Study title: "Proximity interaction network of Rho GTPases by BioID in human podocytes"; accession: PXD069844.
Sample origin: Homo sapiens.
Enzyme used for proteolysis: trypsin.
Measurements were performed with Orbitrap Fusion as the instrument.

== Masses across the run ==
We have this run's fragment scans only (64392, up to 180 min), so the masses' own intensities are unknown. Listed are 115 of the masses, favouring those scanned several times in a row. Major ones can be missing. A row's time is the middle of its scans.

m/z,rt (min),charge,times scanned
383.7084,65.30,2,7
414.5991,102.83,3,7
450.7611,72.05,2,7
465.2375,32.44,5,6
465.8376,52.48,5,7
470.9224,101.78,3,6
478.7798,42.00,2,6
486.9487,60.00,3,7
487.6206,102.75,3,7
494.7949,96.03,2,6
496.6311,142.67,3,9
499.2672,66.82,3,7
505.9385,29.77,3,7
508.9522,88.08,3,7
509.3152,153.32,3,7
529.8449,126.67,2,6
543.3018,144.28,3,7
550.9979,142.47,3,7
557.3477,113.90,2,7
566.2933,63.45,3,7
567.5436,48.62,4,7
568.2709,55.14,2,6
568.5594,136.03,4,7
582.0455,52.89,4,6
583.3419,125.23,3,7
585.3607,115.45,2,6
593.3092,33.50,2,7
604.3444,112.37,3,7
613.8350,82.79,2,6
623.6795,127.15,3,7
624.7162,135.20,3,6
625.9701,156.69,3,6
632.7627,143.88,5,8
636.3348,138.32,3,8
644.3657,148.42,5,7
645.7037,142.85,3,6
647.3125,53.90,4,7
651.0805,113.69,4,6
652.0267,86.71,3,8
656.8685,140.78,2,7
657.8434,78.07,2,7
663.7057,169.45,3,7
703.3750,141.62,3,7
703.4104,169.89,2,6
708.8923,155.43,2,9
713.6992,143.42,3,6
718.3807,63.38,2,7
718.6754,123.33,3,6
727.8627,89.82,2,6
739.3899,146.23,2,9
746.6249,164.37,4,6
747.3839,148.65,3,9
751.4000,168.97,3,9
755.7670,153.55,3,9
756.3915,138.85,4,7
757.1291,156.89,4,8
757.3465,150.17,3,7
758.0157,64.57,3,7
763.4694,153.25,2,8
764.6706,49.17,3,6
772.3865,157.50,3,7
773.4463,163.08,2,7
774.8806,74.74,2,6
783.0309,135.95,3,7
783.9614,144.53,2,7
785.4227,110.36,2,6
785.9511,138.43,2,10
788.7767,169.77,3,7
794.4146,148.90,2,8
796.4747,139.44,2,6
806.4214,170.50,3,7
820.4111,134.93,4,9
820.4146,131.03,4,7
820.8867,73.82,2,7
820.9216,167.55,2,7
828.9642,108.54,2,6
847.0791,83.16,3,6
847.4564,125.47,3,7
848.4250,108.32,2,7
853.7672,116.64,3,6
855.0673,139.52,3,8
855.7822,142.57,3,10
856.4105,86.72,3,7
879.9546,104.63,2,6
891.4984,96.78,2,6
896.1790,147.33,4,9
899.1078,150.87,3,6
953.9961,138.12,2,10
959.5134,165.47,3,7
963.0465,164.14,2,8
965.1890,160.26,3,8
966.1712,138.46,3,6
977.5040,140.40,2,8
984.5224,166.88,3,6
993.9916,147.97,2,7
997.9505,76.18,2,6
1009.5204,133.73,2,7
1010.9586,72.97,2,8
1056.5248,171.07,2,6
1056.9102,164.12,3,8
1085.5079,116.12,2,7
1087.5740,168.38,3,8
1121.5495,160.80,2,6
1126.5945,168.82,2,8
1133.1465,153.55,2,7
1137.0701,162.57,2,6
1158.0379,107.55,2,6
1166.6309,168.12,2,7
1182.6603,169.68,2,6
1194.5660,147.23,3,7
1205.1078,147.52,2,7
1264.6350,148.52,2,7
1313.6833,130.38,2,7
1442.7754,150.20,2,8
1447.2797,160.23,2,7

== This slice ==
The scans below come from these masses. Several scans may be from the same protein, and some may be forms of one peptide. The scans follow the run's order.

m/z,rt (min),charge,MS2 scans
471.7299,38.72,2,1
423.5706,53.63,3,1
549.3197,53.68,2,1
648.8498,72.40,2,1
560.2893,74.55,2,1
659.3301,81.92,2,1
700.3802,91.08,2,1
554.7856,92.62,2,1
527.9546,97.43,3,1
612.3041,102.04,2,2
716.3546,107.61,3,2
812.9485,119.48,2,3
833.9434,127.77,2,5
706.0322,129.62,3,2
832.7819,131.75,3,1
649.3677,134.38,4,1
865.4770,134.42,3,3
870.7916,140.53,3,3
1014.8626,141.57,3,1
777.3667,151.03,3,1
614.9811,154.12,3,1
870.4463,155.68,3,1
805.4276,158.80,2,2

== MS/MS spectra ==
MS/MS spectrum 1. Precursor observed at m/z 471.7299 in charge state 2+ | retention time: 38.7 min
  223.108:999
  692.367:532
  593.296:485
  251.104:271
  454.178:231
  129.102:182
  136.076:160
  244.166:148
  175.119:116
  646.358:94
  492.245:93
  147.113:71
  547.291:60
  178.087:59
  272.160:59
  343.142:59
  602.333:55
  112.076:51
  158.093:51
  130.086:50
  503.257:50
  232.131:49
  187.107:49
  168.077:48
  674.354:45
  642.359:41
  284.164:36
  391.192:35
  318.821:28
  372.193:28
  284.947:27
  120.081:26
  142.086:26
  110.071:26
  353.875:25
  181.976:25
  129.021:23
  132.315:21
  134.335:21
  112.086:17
Hits: unidentified

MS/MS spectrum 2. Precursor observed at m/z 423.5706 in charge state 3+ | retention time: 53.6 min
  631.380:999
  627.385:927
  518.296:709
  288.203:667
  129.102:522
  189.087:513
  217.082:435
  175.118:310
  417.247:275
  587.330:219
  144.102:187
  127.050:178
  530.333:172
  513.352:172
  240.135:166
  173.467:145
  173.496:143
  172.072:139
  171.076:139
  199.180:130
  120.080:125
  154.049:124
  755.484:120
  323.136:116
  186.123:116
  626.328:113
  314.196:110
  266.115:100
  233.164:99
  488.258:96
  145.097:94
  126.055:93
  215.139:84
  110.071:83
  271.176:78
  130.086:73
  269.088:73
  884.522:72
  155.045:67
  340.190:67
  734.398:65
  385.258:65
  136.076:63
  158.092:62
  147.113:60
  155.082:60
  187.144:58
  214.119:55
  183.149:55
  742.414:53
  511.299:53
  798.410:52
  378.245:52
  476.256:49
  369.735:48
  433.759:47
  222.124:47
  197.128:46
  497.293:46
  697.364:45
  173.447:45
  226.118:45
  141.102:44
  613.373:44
Hits:
* GNNVEKPLELR [99%]
Assignments:
| m/z | ion |
|---|---|
| 627.385 | y5 |
| 288.203 | y2 |
| 175.118 | y1 |
| 417.247 | y3 |
| 530.333 | y4 |
| 172.072 | b2 |
| 755.484 | y6 |
| 314.196 | y5²⁺ |
| 271.176 | y2-NH3 |
| 269.088 | b3-NH3 |
| 884.522 | y7 |
| 155.045 | b2-NH3 |
| 340.190 | internal PLE |
| 158.092 | y1-NH3 |
| 378.245 | y6²⁺ |
| 369.735 | y6-NH3²⁺ |
| 433.759 | y7-H2O²⁺ |

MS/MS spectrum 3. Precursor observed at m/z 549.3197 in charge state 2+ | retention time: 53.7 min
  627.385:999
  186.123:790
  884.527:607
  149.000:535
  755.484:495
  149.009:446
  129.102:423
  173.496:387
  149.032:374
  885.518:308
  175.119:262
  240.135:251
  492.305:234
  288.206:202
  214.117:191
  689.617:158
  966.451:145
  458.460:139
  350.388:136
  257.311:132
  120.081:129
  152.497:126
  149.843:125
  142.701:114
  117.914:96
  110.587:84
Against scan 2, the neutral mass is about 171.07 Da lighter. The peaks in common include scan 2's y1, y2, y5, y6 and y7.
Hits:
* NVEKPLELR [99%]
Assignments:
| m/z | ion |
|---|---|
| 627.385 | y5 |
| 186.123 | a2 |
| 884.527 | y7 |
| 755.484 | y6 |
| 175.119 | y1 |
| 492.305 | y8²⁺ |
| 288.206 | y2 |
| 214.117 | b2 |

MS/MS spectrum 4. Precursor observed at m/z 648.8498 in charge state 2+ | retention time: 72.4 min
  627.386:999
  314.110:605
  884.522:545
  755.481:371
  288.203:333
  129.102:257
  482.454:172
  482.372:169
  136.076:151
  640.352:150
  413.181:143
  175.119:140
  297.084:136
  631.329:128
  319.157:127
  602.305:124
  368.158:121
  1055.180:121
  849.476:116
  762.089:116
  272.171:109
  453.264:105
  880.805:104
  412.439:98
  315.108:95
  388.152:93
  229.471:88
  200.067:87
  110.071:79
Relative to scan 2, this peptide measures about 28.00 Da heavier. The peaks in common include scan 2's y1, y2, y5, y6 and y7. Shifted by that mass: scan 2's b2 to 200.067.
Hits:
* [Formyl]-GNNVEKPLELR [85%]
Assignments:
| m/z | ion |
|---|---|
| 627.386 | y5 |
| 314.110 | b3 |
| 884.522 | y7 |
| 755.481 | y6 |
| 288.203 | y2 |
| 413.181 | b4 |
| 175.119 | y1 |
| 297.084 | b3-NH3 |
| 200.067 | b2 |

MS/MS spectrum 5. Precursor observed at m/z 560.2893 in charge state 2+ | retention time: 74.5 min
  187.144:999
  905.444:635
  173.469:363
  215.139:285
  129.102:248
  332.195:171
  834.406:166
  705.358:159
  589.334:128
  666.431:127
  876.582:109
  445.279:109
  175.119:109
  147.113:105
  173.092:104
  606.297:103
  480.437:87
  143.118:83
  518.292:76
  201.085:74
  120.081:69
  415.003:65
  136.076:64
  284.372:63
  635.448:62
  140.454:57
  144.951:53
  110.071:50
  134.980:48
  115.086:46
Hits:
* TLAEVC[Carboxymethyl]LGQK [99%]
Assignments:
| m/z | ion |
|---|---|
| 187.144 | a2 |
| 905.444 | y8 |
| 215.139 | b2 |
| 129.102 | y1-H2O |
| 332.195 | y3 |
| 834.406 | y7 |
| 705.358 | y6 |
| 445.279 | y4 |
| 147.113 | y1 |
| 606.297 | y5 |

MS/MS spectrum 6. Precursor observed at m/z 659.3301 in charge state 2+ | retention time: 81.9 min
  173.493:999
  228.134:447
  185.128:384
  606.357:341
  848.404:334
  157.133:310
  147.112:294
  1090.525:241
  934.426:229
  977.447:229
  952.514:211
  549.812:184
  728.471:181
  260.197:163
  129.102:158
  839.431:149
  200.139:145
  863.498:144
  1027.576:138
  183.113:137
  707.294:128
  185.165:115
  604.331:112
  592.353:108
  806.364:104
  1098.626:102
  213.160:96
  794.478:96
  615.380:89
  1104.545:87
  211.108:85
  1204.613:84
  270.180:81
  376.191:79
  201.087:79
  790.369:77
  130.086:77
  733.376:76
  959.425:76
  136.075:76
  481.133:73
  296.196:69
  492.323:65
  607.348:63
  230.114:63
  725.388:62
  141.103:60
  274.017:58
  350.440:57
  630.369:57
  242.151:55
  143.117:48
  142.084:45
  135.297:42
Hits:
* INLEDETQDLK [99%]
Assignments:
| m/z | ion |
|---|---|
| 228.134 | b2 |
| 848.404 | y7 |
| 147.112 | y1 |
| 1090.525 | y9 |
| 977.447 | y8 |
| 260.197 | y2 |
| 129.102 | y1-H2O |
| 200.139 | a2 |
| 604.331 | y5 |
| 211.108 | b2-NH3 |
| 130.086 | y1-NH3 |
| 733.376 | y6 |
| 959.425 | y8-H2O |

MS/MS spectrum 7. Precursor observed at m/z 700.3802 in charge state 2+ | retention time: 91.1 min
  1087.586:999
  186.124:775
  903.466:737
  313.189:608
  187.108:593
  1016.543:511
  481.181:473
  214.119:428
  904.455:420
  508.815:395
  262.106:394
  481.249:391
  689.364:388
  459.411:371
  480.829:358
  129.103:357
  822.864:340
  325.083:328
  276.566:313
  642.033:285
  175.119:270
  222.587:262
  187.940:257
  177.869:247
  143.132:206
Hits:
* NVVALDVEVATNR [99%]
Assignments:
| m/z | ion |
|---|---|
| 1087.586 | y10 |
| 186.124 | a2 |
| 903.466 | y8 |
| 313.189 | b3 |
| 1016.543 | y9 |
| 214.119 | b2 |
| 689.364 | y6 |
| 175.119 | y1 |

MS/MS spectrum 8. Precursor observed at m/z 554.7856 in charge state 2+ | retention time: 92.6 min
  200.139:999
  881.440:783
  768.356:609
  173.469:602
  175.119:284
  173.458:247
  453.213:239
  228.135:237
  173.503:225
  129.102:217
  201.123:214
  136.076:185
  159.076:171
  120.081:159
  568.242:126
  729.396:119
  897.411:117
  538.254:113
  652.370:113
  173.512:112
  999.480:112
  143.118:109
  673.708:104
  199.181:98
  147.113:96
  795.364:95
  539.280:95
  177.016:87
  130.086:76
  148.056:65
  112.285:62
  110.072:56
Hits:
* NLLSIDYDR [99%]
Assignments:
| m/z | ion |
|---|---|
| 200.139 | a2 |
| 881.440 | y7 |
| 768.356 | y6 |
| 175.119 | y1 |
| 453.213 | y3 |
| 228.135 | b2 |
| 201.123 | internal LS |
| 136.076 | imm. Y |
| 568.242 | y4 |

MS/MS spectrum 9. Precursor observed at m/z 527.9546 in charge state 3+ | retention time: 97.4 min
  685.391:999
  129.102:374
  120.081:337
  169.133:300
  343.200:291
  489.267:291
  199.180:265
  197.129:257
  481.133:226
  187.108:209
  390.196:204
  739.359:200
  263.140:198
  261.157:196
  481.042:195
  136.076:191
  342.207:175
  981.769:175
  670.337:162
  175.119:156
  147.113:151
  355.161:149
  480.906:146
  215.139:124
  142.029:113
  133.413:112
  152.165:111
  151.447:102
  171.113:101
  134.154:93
Hits:
* ILDVNDNIPVVENK [99%]
Assignments:
| m/z | ion |
|---|---|
| 685.391 | y6 |
| 129.102 | y1-H2O |
| 169.133 | internal PV-CO |
| 343.200 | y6²⁺ |
| 489.267 | y4 |
| 199.180 | a2 |
| 197.129 | internal PV |
| 390.196 | y3 |
| 261.157 | y2 |
| 342.207 | b3 |
| 670.337 | b6 |
| 147.113 | y1 |

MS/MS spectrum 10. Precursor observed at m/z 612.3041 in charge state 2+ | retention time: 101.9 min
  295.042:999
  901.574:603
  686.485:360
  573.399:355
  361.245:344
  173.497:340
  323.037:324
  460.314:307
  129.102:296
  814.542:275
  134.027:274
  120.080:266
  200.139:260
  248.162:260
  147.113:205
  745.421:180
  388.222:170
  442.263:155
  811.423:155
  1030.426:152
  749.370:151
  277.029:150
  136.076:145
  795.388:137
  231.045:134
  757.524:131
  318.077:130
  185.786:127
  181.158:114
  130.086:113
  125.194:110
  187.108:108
Hits:
* C[Carboxymethyl]C[Carboxymethyl]SGAIIVLTK [99%]
Assignments:
| m/z | ion |
|---|---|
| 295.042 | a2 |
| 901.574 | y9 |
| 686.485 | y6 |
| 573.399 | y5 |
| 361.245 | y3 |
| 323.037 | b2 |
| 460.314 | y4 |
| 129.102 | y1-H2O |
| 814.542 | y8 |
| 134.027 | a1 |
| 248.162 | y2 |
| 147.113 | y1 |
| 757.524 | y7 |
| 130.086 | y1-NH3 |

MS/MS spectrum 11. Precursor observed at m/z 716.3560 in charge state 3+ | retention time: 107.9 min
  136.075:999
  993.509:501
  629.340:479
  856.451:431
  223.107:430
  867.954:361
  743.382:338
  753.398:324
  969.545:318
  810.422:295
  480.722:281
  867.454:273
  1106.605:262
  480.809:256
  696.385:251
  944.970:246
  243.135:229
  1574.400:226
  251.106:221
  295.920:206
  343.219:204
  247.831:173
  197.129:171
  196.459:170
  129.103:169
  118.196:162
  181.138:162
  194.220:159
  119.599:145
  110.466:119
Hits:
* YSYDLNGN[Deamidated]LHLLNPGNSVR [50%]
* YSYDLN[Deamidated]GNLHLLNPGNSVR [45%]
The site of the modification is ambiguous.
Assignments for the first candidate:
| m/z | ion |
|---|---|
| 136.075 | imm. Y |
| 629.340 | y6 |
| 856.451 | y8 |
| 223.107 | a2 |
| 867.954 | y16²⁺ isotope |
| 743.382 | y7 |
| 753.398 | y14²⁺ |
| 969.545 | y9 |
| 867.454 | y16²⁺ |
| 1106.605 | y10 |
| 696.385 | y13²⁺ |
| 251.106 | b2 |

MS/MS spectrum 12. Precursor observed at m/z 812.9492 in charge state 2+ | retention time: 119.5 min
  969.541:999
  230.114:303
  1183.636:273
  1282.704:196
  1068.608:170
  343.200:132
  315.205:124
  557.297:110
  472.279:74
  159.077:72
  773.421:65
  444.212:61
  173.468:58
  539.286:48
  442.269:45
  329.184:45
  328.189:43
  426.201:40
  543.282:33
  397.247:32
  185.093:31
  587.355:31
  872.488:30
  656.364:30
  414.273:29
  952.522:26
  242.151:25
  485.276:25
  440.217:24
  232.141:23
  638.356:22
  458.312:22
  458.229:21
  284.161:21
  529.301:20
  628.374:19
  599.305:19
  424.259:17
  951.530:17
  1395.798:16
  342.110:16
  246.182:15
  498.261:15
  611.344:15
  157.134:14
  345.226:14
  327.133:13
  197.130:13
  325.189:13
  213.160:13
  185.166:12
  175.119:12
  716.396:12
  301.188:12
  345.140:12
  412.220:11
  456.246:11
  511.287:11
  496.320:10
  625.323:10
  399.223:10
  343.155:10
Hits:
* TGAIVDVPVGEELLGR [99%]
Assignments:
| m/z | ion |
|---|---|
| 969.541 | y9 |
| 230.114 | b3 |
| 1183.636 | y11 |
| 1282.704 | y12 |
| 1068.608 | y10 |
| 343.200 | b4 |
| 315.205 | a4 |
| 557.297 | b6 |
| 159.077 | b2 |
| 773.421 | y7 |
| 539.286 | b6-H2O |
| 442.269 | b5 |
| 328.189 | internal IVD |
| 587.355 | y5 |
| 872.488 | y8 |
| 656.364 | b7 |
| 414.273 | a5 |
| 952.522 | y9-NH3 |
| 242.151 | internal GAI |
| 485.276 | y9²⁺ |
| 232.141 | y2 |
| 638.356 | b7-H2O |
| 458.312 | y4 |
| 529.301 | a6 |
| 628.374 | a7 |
| 424.259 | b5-H2O |
| 951.530 | y9-H2O |
| 1395.798 | y13 |
| 345.226 | y3 |
| 197.130 | internal VP |
| 325.189 | b4-H2O |
| 213.160 | internal IV |
| 185.166 | internal IV-CO |
| 175.119 | y1 |
| 716.396 | y6 |
| 625.323 | internal PVGEEL |
| 399.223 | internal AIVD |

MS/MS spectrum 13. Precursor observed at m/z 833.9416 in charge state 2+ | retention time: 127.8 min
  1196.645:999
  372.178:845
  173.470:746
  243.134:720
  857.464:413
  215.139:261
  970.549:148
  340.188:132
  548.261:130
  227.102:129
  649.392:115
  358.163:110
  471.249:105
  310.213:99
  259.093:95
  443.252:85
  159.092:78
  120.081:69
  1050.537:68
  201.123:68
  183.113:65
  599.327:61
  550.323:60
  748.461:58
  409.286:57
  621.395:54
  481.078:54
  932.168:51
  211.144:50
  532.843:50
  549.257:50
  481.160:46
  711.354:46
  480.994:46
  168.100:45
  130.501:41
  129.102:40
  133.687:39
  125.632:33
Hits:
* IEDLSQQVHKAAAEK [90%]
Assignments:
| m/z | ion |
|---|---|
| 1196.645 | y11 |
| 243.134 | b2 |
| 215.139 | a2 |
| 358.163 | b3 |
| 471.249 | b4 |
| 443.252 | a4 |
| 1050.537 | b9 |
| 129.102 | y1-H2O |

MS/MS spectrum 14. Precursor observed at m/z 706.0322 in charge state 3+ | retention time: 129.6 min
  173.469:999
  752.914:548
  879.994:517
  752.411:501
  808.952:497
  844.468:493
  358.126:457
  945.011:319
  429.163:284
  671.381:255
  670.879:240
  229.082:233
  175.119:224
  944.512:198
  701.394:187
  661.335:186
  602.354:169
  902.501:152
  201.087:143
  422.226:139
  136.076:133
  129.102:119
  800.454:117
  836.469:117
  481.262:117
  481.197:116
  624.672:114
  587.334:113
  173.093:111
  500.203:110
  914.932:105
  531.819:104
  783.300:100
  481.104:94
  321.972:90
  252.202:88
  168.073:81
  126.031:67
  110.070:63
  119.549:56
Hits:
* [Formyl]-EAEAAIYHLQLFEELRR [90%]
Assignments:
| m/z | ion |
|---|---|
| 752.914 | y11²⁺ isotope |
| 879.994 | y14²⁺ |
| 752.411 | y11²⁺ |
| 808.952 | y12²⁺ |
| 844.468 | y13²⁺ |
| 358.126 | b3 |
| 945.011 | y15²⁺ isotope |
| 429.163 | b4 |
| 671.381 | y10²⁺ isotope |
| 670.879 | y10²⁺ |
| 229.082 | b2 |
| 175.119 | y1 |
| 944.512 | y15²⁺ |
| 602.354 | y9²⁺ |
| 201.087 | a2 |
| 136.076 | imm. Y |
| 500.203 | b5 |
| 110.070 | imm. H |

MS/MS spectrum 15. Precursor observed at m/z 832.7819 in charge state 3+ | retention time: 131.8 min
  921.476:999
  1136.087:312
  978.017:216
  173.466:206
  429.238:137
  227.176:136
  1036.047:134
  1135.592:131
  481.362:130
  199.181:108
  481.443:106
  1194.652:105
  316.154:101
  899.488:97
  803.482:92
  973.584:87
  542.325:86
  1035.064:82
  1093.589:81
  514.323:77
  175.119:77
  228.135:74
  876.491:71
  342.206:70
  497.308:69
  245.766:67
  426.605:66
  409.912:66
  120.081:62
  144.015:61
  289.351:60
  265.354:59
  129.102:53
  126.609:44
Hits:
* ILSDLLPFC[Carboxymethyl]RPGPEGQLAATALR [60%]
Assignments:
| m/z | ion |
|---|---|
| 921.476 | y17²⁺ |
| 1136.087 | y21²⁺ isotope |
| 978.017 | y18²⁺ |
| 429.238 | b4 |
| 227.176 | b2 |
| 1135.592 | y21²⁺ |
| 199.181 | a2 |
| 316.154 | internal LSD |
| 542.325 | b5 |
| 514.323 | a5 |
| 175.119 | y1 |
| 342.206 | internal DLL |
| 120.081 | imm. F |

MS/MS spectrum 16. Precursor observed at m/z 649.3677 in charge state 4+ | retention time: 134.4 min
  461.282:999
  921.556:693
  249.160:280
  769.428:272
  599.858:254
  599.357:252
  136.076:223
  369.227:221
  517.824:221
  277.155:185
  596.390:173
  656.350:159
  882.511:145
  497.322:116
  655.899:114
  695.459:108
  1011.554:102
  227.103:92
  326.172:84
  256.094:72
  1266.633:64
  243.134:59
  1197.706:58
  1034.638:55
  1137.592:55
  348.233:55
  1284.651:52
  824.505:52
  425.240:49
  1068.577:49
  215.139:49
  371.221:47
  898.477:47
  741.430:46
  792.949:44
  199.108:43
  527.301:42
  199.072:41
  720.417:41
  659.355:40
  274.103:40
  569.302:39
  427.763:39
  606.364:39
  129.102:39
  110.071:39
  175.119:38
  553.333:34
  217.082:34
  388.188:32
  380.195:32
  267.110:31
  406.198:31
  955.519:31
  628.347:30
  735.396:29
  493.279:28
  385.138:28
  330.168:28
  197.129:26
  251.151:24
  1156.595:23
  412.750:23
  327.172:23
Hits:
* LYLHELLEGSEIYLPEVVKPPR [90%]
Assignments:
| m/z | ion |
|---|---|
| 461.282 | y8²⁺ |
| 921.556 | y8 |
| 769.428 | b6 |
| 599.858 | y10²⁺ isotope |
| 599.357 | y10²⁺ |
| 136.076 | imm. Y |
| 369.227 | y3 |
| 517.824 | y9²⁺ |
| 277.155 | b2 |
| 596.390 | y5 |
| 656.350 | b5 |
| 882.511 | b7 |
| 497.322 | y4 |
| 655.899 | y11²⁺ |
| 695.459 | y6 |
| 1011.554 | b8 |
| 227.103 | internal PE |
| 326.172 | internal PEV |
| 256.094 | internal EGS-H2O |
| 1266.633 | b11-H2O |
| 243.134 | internal EL |
| 1197.706 | y10 |
| 1034.638 | y9 |
| 1137.592 | b10-H2O |
| 348.233 | y6²⁺ |
| 1284.651 | b11 |
| 824.505 | y7 |
| 425.240 | internal PEVV |
| 1068.577 | b9 |
| 215.139 | internal EL-CO |
| 741.430 | a6 |
| 199.108 | internal PE-CO |
| 527.301 | b4 |
| 199.072 | internal SE-H2O |
| 720.417 | y12²⁺ |
| 274.103 | internal EGS |
| 569.302 | b10-H2O²⁺ |
| 110.071 | imm. H |
| 175.119 | y1 |
| 553.333 | internal PEVVK |
| 217.082 | internal SE |
| 388.188 | internal EIY-H2O |
| 380.195 | internal LHE |
| 267.110 | internal HE |
| 406.198 | internal EIY |
| 628.347 | a5 |
| 493.279 | internal LHEL |
| 330.168 | internal SEI |
| 251.151 | internal LH |
| 412.750 | y7²⁺ |

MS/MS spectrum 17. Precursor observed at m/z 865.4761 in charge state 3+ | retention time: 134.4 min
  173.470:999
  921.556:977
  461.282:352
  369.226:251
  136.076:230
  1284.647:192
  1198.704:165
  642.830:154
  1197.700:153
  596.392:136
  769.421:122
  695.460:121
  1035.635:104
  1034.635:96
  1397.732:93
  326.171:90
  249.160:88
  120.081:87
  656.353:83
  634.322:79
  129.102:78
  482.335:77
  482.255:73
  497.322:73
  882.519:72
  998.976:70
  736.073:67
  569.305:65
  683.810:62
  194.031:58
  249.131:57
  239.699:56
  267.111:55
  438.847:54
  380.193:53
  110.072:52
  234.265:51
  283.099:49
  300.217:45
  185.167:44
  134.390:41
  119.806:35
Same neutral mass as scan 16, at another charge and at about the same time. Shared peaks include scan 16's y3, y4, y5, y6, y8, y8²⁺, y9 and y10.
Hits:
* LYLHELLEGSEIYLPEVVKPPR [99%]
Assignments:
| m/z | ion |
|---|---|
| 921.556 | y8 |
| 461.282 | y8²⁺ |
| 369.226 | y3 |
| 136.076 | imm. Y |
| 1284.647 | b11 |
| 1198.704 | y10 isotope |
| 642.830 | b11²⁺ |
| 1197.700 | y10 |
| 596.392 | y5 |
| 769.421 | b6 |
| 695.460 | y6 |
| 1035.635 | y9 isotope |
| 1034.635 | y9 |
| 1397.732 | b12 |
| 326.171 | internal PEV |
| 249.160 | y4²⁺ |
| 656.353 | b5 |
| 497.322 | y4 |
| 882.519 | b7 |
| 569.305 | b10-H2O²⁺ |
| 267.111 | internal HE |
| 380.193 | internal LHE |
| 110.072 | imm. H |

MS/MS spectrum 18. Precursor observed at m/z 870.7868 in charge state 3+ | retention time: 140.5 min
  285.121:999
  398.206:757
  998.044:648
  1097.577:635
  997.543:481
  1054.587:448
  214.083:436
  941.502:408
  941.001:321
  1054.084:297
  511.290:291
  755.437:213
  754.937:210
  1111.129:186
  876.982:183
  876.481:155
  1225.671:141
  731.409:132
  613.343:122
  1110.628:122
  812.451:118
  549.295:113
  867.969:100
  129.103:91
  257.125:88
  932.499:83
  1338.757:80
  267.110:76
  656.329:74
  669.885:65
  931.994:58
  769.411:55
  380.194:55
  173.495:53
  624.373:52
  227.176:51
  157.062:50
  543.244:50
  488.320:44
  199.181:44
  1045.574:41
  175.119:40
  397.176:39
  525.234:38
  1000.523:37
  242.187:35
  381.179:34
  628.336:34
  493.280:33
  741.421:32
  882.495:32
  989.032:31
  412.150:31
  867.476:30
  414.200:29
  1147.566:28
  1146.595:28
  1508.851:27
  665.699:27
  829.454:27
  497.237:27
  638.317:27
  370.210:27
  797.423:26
Hits:
* [Acetyl]-QLSREQNARM[Oxidation]LQDGILTNHLSK [30%]
Assignments:
| m/z | ion |
|---|---|
| 1097.577 | y10 |
| 1225.671 | y11 |
| 812.451 | y7 |
| 549.295 | y10²⁺ |
| 129.103 | y1-H2O |
| 1338.757 | y12 |
| 656.329 | b5 |
| 669.885 | y12²⁺ |
| 628.336 | a5 |
| 638.317 | b5-H2O |

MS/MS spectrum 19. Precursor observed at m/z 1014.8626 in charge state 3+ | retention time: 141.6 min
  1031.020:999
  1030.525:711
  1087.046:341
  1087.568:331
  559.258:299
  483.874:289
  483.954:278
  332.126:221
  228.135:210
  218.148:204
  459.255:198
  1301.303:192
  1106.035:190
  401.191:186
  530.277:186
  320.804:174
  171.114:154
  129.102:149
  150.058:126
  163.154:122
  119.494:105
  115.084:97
Hits:
* VAC[Carboxymethyl]VQVVIIPC[Carboxymethyl]GITNALSEEDKEALIAK [60%]
Assignments:
| m/z | ion |
|---|---|
| 1031.020 | y19²⁺ isotope |
| 1030.525 | y19²⁺ |
| 1087.046 | y20²⁺ |
| 559.258 | b5 |
| 332.126 | b3 |
| 218.148 | y2 |
| 171.114 | b2 |
| 129.102 | y1-H2O |

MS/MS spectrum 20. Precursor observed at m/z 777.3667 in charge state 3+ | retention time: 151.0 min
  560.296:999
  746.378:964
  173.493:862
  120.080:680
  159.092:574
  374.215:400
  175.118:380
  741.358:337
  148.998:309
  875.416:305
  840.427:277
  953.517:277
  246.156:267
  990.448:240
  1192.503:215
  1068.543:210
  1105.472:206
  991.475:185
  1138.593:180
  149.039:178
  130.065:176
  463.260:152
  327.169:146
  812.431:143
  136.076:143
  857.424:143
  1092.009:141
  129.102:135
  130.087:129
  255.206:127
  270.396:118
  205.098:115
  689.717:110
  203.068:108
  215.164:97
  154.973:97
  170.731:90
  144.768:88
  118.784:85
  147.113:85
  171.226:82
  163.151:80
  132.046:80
Hits:
* [Acetyl]-YGDILHVINASDDEWWQAR [75%]
Assignments:
| m/z | ion |
|---|---|
| 560.296 | y4 |
| 746.378 | y5 |
| 159.092 | imm. W |
| 374.215 | y3 |
| 175.118 | y1 |
| 741.358 | b6 |
| 875.416 | y6 |
| 840.427 | b7 |
| 953.517 | b8 |
| 246.156 | y2 |
| 990.448 | y7 |
| 1192.503 | y9 |
| 1105.472 | y8 |
| 1138.593 | b10 |
| 812.431 | a7 |
| 136.076 | imm. Y |
| 203.068 | internal SD |

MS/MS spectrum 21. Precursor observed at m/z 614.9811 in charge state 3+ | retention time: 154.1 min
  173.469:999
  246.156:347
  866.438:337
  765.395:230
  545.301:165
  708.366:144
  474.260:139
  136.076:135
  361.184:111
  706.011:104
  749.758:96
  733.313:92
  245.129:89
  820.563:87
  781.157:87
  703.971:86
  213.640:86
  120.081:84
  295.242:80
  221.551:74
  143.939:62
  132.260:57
Hits:
* EETPFFLLTGYALDAR [90%]
Assignments:
| m/z | ion |
|---|---|
| 246.156 | y2 |
| 866.438 | y8 |
| 765.395 | y7 |
| 545.301 | y5 |
| 708.366 | y6 |
| 474.260 | y4 |
| 136.076 | imm. Y |
| 361.184 | y3 |
| 733.313 | b6-H2O |
| 245.129 | internal PF |
| 120.081 | imm. F |

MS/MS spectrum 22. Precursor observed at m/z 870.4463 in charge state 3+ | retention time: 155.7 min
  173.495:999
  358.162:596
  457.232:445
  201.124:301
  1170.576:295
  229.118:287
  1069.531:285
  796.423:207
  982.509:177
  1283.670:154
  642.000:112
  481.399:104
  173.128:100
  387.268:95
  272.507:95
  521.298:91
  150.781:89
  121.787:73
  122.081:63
Hits:
* DIEVLEGKPIYVDC[Carboxymethyl]YGNLAPLTK as its M+1 isotope [60%]
Assignments:
| m/z | ion |
|---|---|
| 358.162 | b3 |
| 457.232 | b4 |
| 201.124 | a2 |
| 229.118 | b2 |

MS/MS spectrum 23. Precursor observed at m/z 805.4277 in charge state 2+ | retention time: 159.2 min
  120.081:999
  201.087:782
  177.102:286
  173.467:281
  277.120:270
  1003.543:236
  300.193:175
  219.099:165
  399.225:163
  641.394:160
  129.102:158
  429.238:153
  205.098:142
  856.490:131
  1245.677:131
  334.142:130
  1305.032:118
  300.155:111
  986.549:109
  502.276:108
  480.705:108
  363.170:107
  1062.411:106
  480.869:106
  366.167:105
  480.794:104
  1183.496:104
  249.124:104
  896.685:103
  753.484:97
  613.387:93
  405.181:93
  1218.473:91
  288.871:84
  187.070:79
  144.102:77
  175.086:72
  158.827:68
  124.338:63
Hits:
* LK[Carboxymethyl]EIVTNFLAGFEA [75%]
Assignments:
| m/z | ion |
|---|---|
| 120.081 | imm. F |
| 201.087 | y2-H2O |
| 177.102 | internal GF-CO |
| 277.120 | internal FE |
| 1003.543 | b8 |
| 300.193 | b2 |
| 219.099 | y2 |
| 641.394 | b5 |
| 429.238 | b3 |
| 205.098 | internal GF |
| 856.490 | b7 |
| 334.142 | internal GFE |
| 502.276 | b8²⁺ |
| 363.170 | internal TNF |
| 366.167 | y3 |
| 249.124 | internal FE-CO |
| 405.181 | y4-H2O |

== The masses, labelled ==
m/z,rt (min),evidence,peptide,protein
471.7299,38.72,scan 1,not assigned,-
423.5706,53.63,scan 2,GNNVEKPLELR,DSG2
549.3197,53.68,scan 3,NVEKPLELR,DSG2
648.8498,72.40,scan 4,[Formyl]-GNNVEKPLELR,DSG2
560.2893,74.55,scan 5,TLAEVC[Carboxymethyl]LGQK,DSG2
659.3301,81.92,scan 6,INLEDETQDLK,ANKRD26
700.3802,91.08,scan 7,NVVALDVEVATNR,LRP8
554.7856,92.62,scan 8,NLLSIDYDR,TENM2
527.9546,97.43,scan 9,ILDVNDNIPVVENK,DSG2
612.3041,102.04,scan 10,C[Carboxymethyl]C[Carboxymethyl]SGAIIVLTK,PKM
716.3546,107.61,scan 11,YSYDLNGN[Deamidated]LHLLNPGNSVR (site uncertain),TENM2
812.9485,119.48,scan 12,TGAIVDVPVGEELLGR,ATP5F1A
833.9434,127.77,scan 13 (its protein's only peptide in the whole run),IEDLSQQVHKAAAEK,NACAD (rests on one peptide)
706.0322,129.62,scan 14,[Formyl]-EAEAAIYHLQLFEELRR,PKM
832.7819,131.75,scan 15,ILSDLLPFC[Carboxymethyl]RPGPEGQLAATALR (uncertain),"ARHGEF1, if the peptide is right"
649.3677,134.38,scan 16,LYLHELLEGSEIYLPEVVKPPR,VMA12
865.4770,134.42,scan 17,LYLHELLEGSEIYLPEVVKPPR,VMA12
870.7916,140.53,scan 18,[Acetyl]-QLSREQNARM[Oxidation]LQDGILTNHLSK (only a guess),"ANKRD26, if the peptide is right"
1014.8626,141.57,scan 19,VAC[Carboxymethyl]VQVVIIPC[Carboxymethyl]GITNALSEEDKEALIAK (uncertain),"EPRS1, if the peptide is right"
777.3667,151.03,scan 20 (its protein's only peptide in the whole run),[Acetyl]-YGDILHVINASDDEWWQAR (uncertain),"DLG2 (or a close relative), if the peptide is right (rests on one peptide)"
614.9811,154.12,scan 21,EETPFFLLTGYALDAR,DSG2
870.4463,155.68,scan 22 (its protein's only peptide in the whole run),DIEVLEGKPIYVDC[Carboxymethyl]YGNLAPLTK as its M+1 isotope (uncertain),"ANK3, if the peptide is right (rests on one peptide)"
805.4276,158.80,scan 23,LK[Carboxymethyl]EIVTNFLAGFEA (uncertain),"ATP5F1A, if the peptide is right"

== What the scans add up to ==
- Scans 2, 3, 4, 5, 9 and 21: 5 peptides of Desmoglein-2 (DSG2, Q14126). These scans cover residues 120-146, 262-275 and 835-844 of its 1118 residues.
- Scans 8 and 11: 2 peptides of Teneurin-2 (TENM2, Q9NT68). These scans cover residues 1845-1853 and 2224-2242 of its 2774 residues.
- Scans 10 and 14: 2 peptides of Pyruvate kinase PKM (PKM, P14618). These scans cover residues 384-400 and 423-433 of its 531 residues.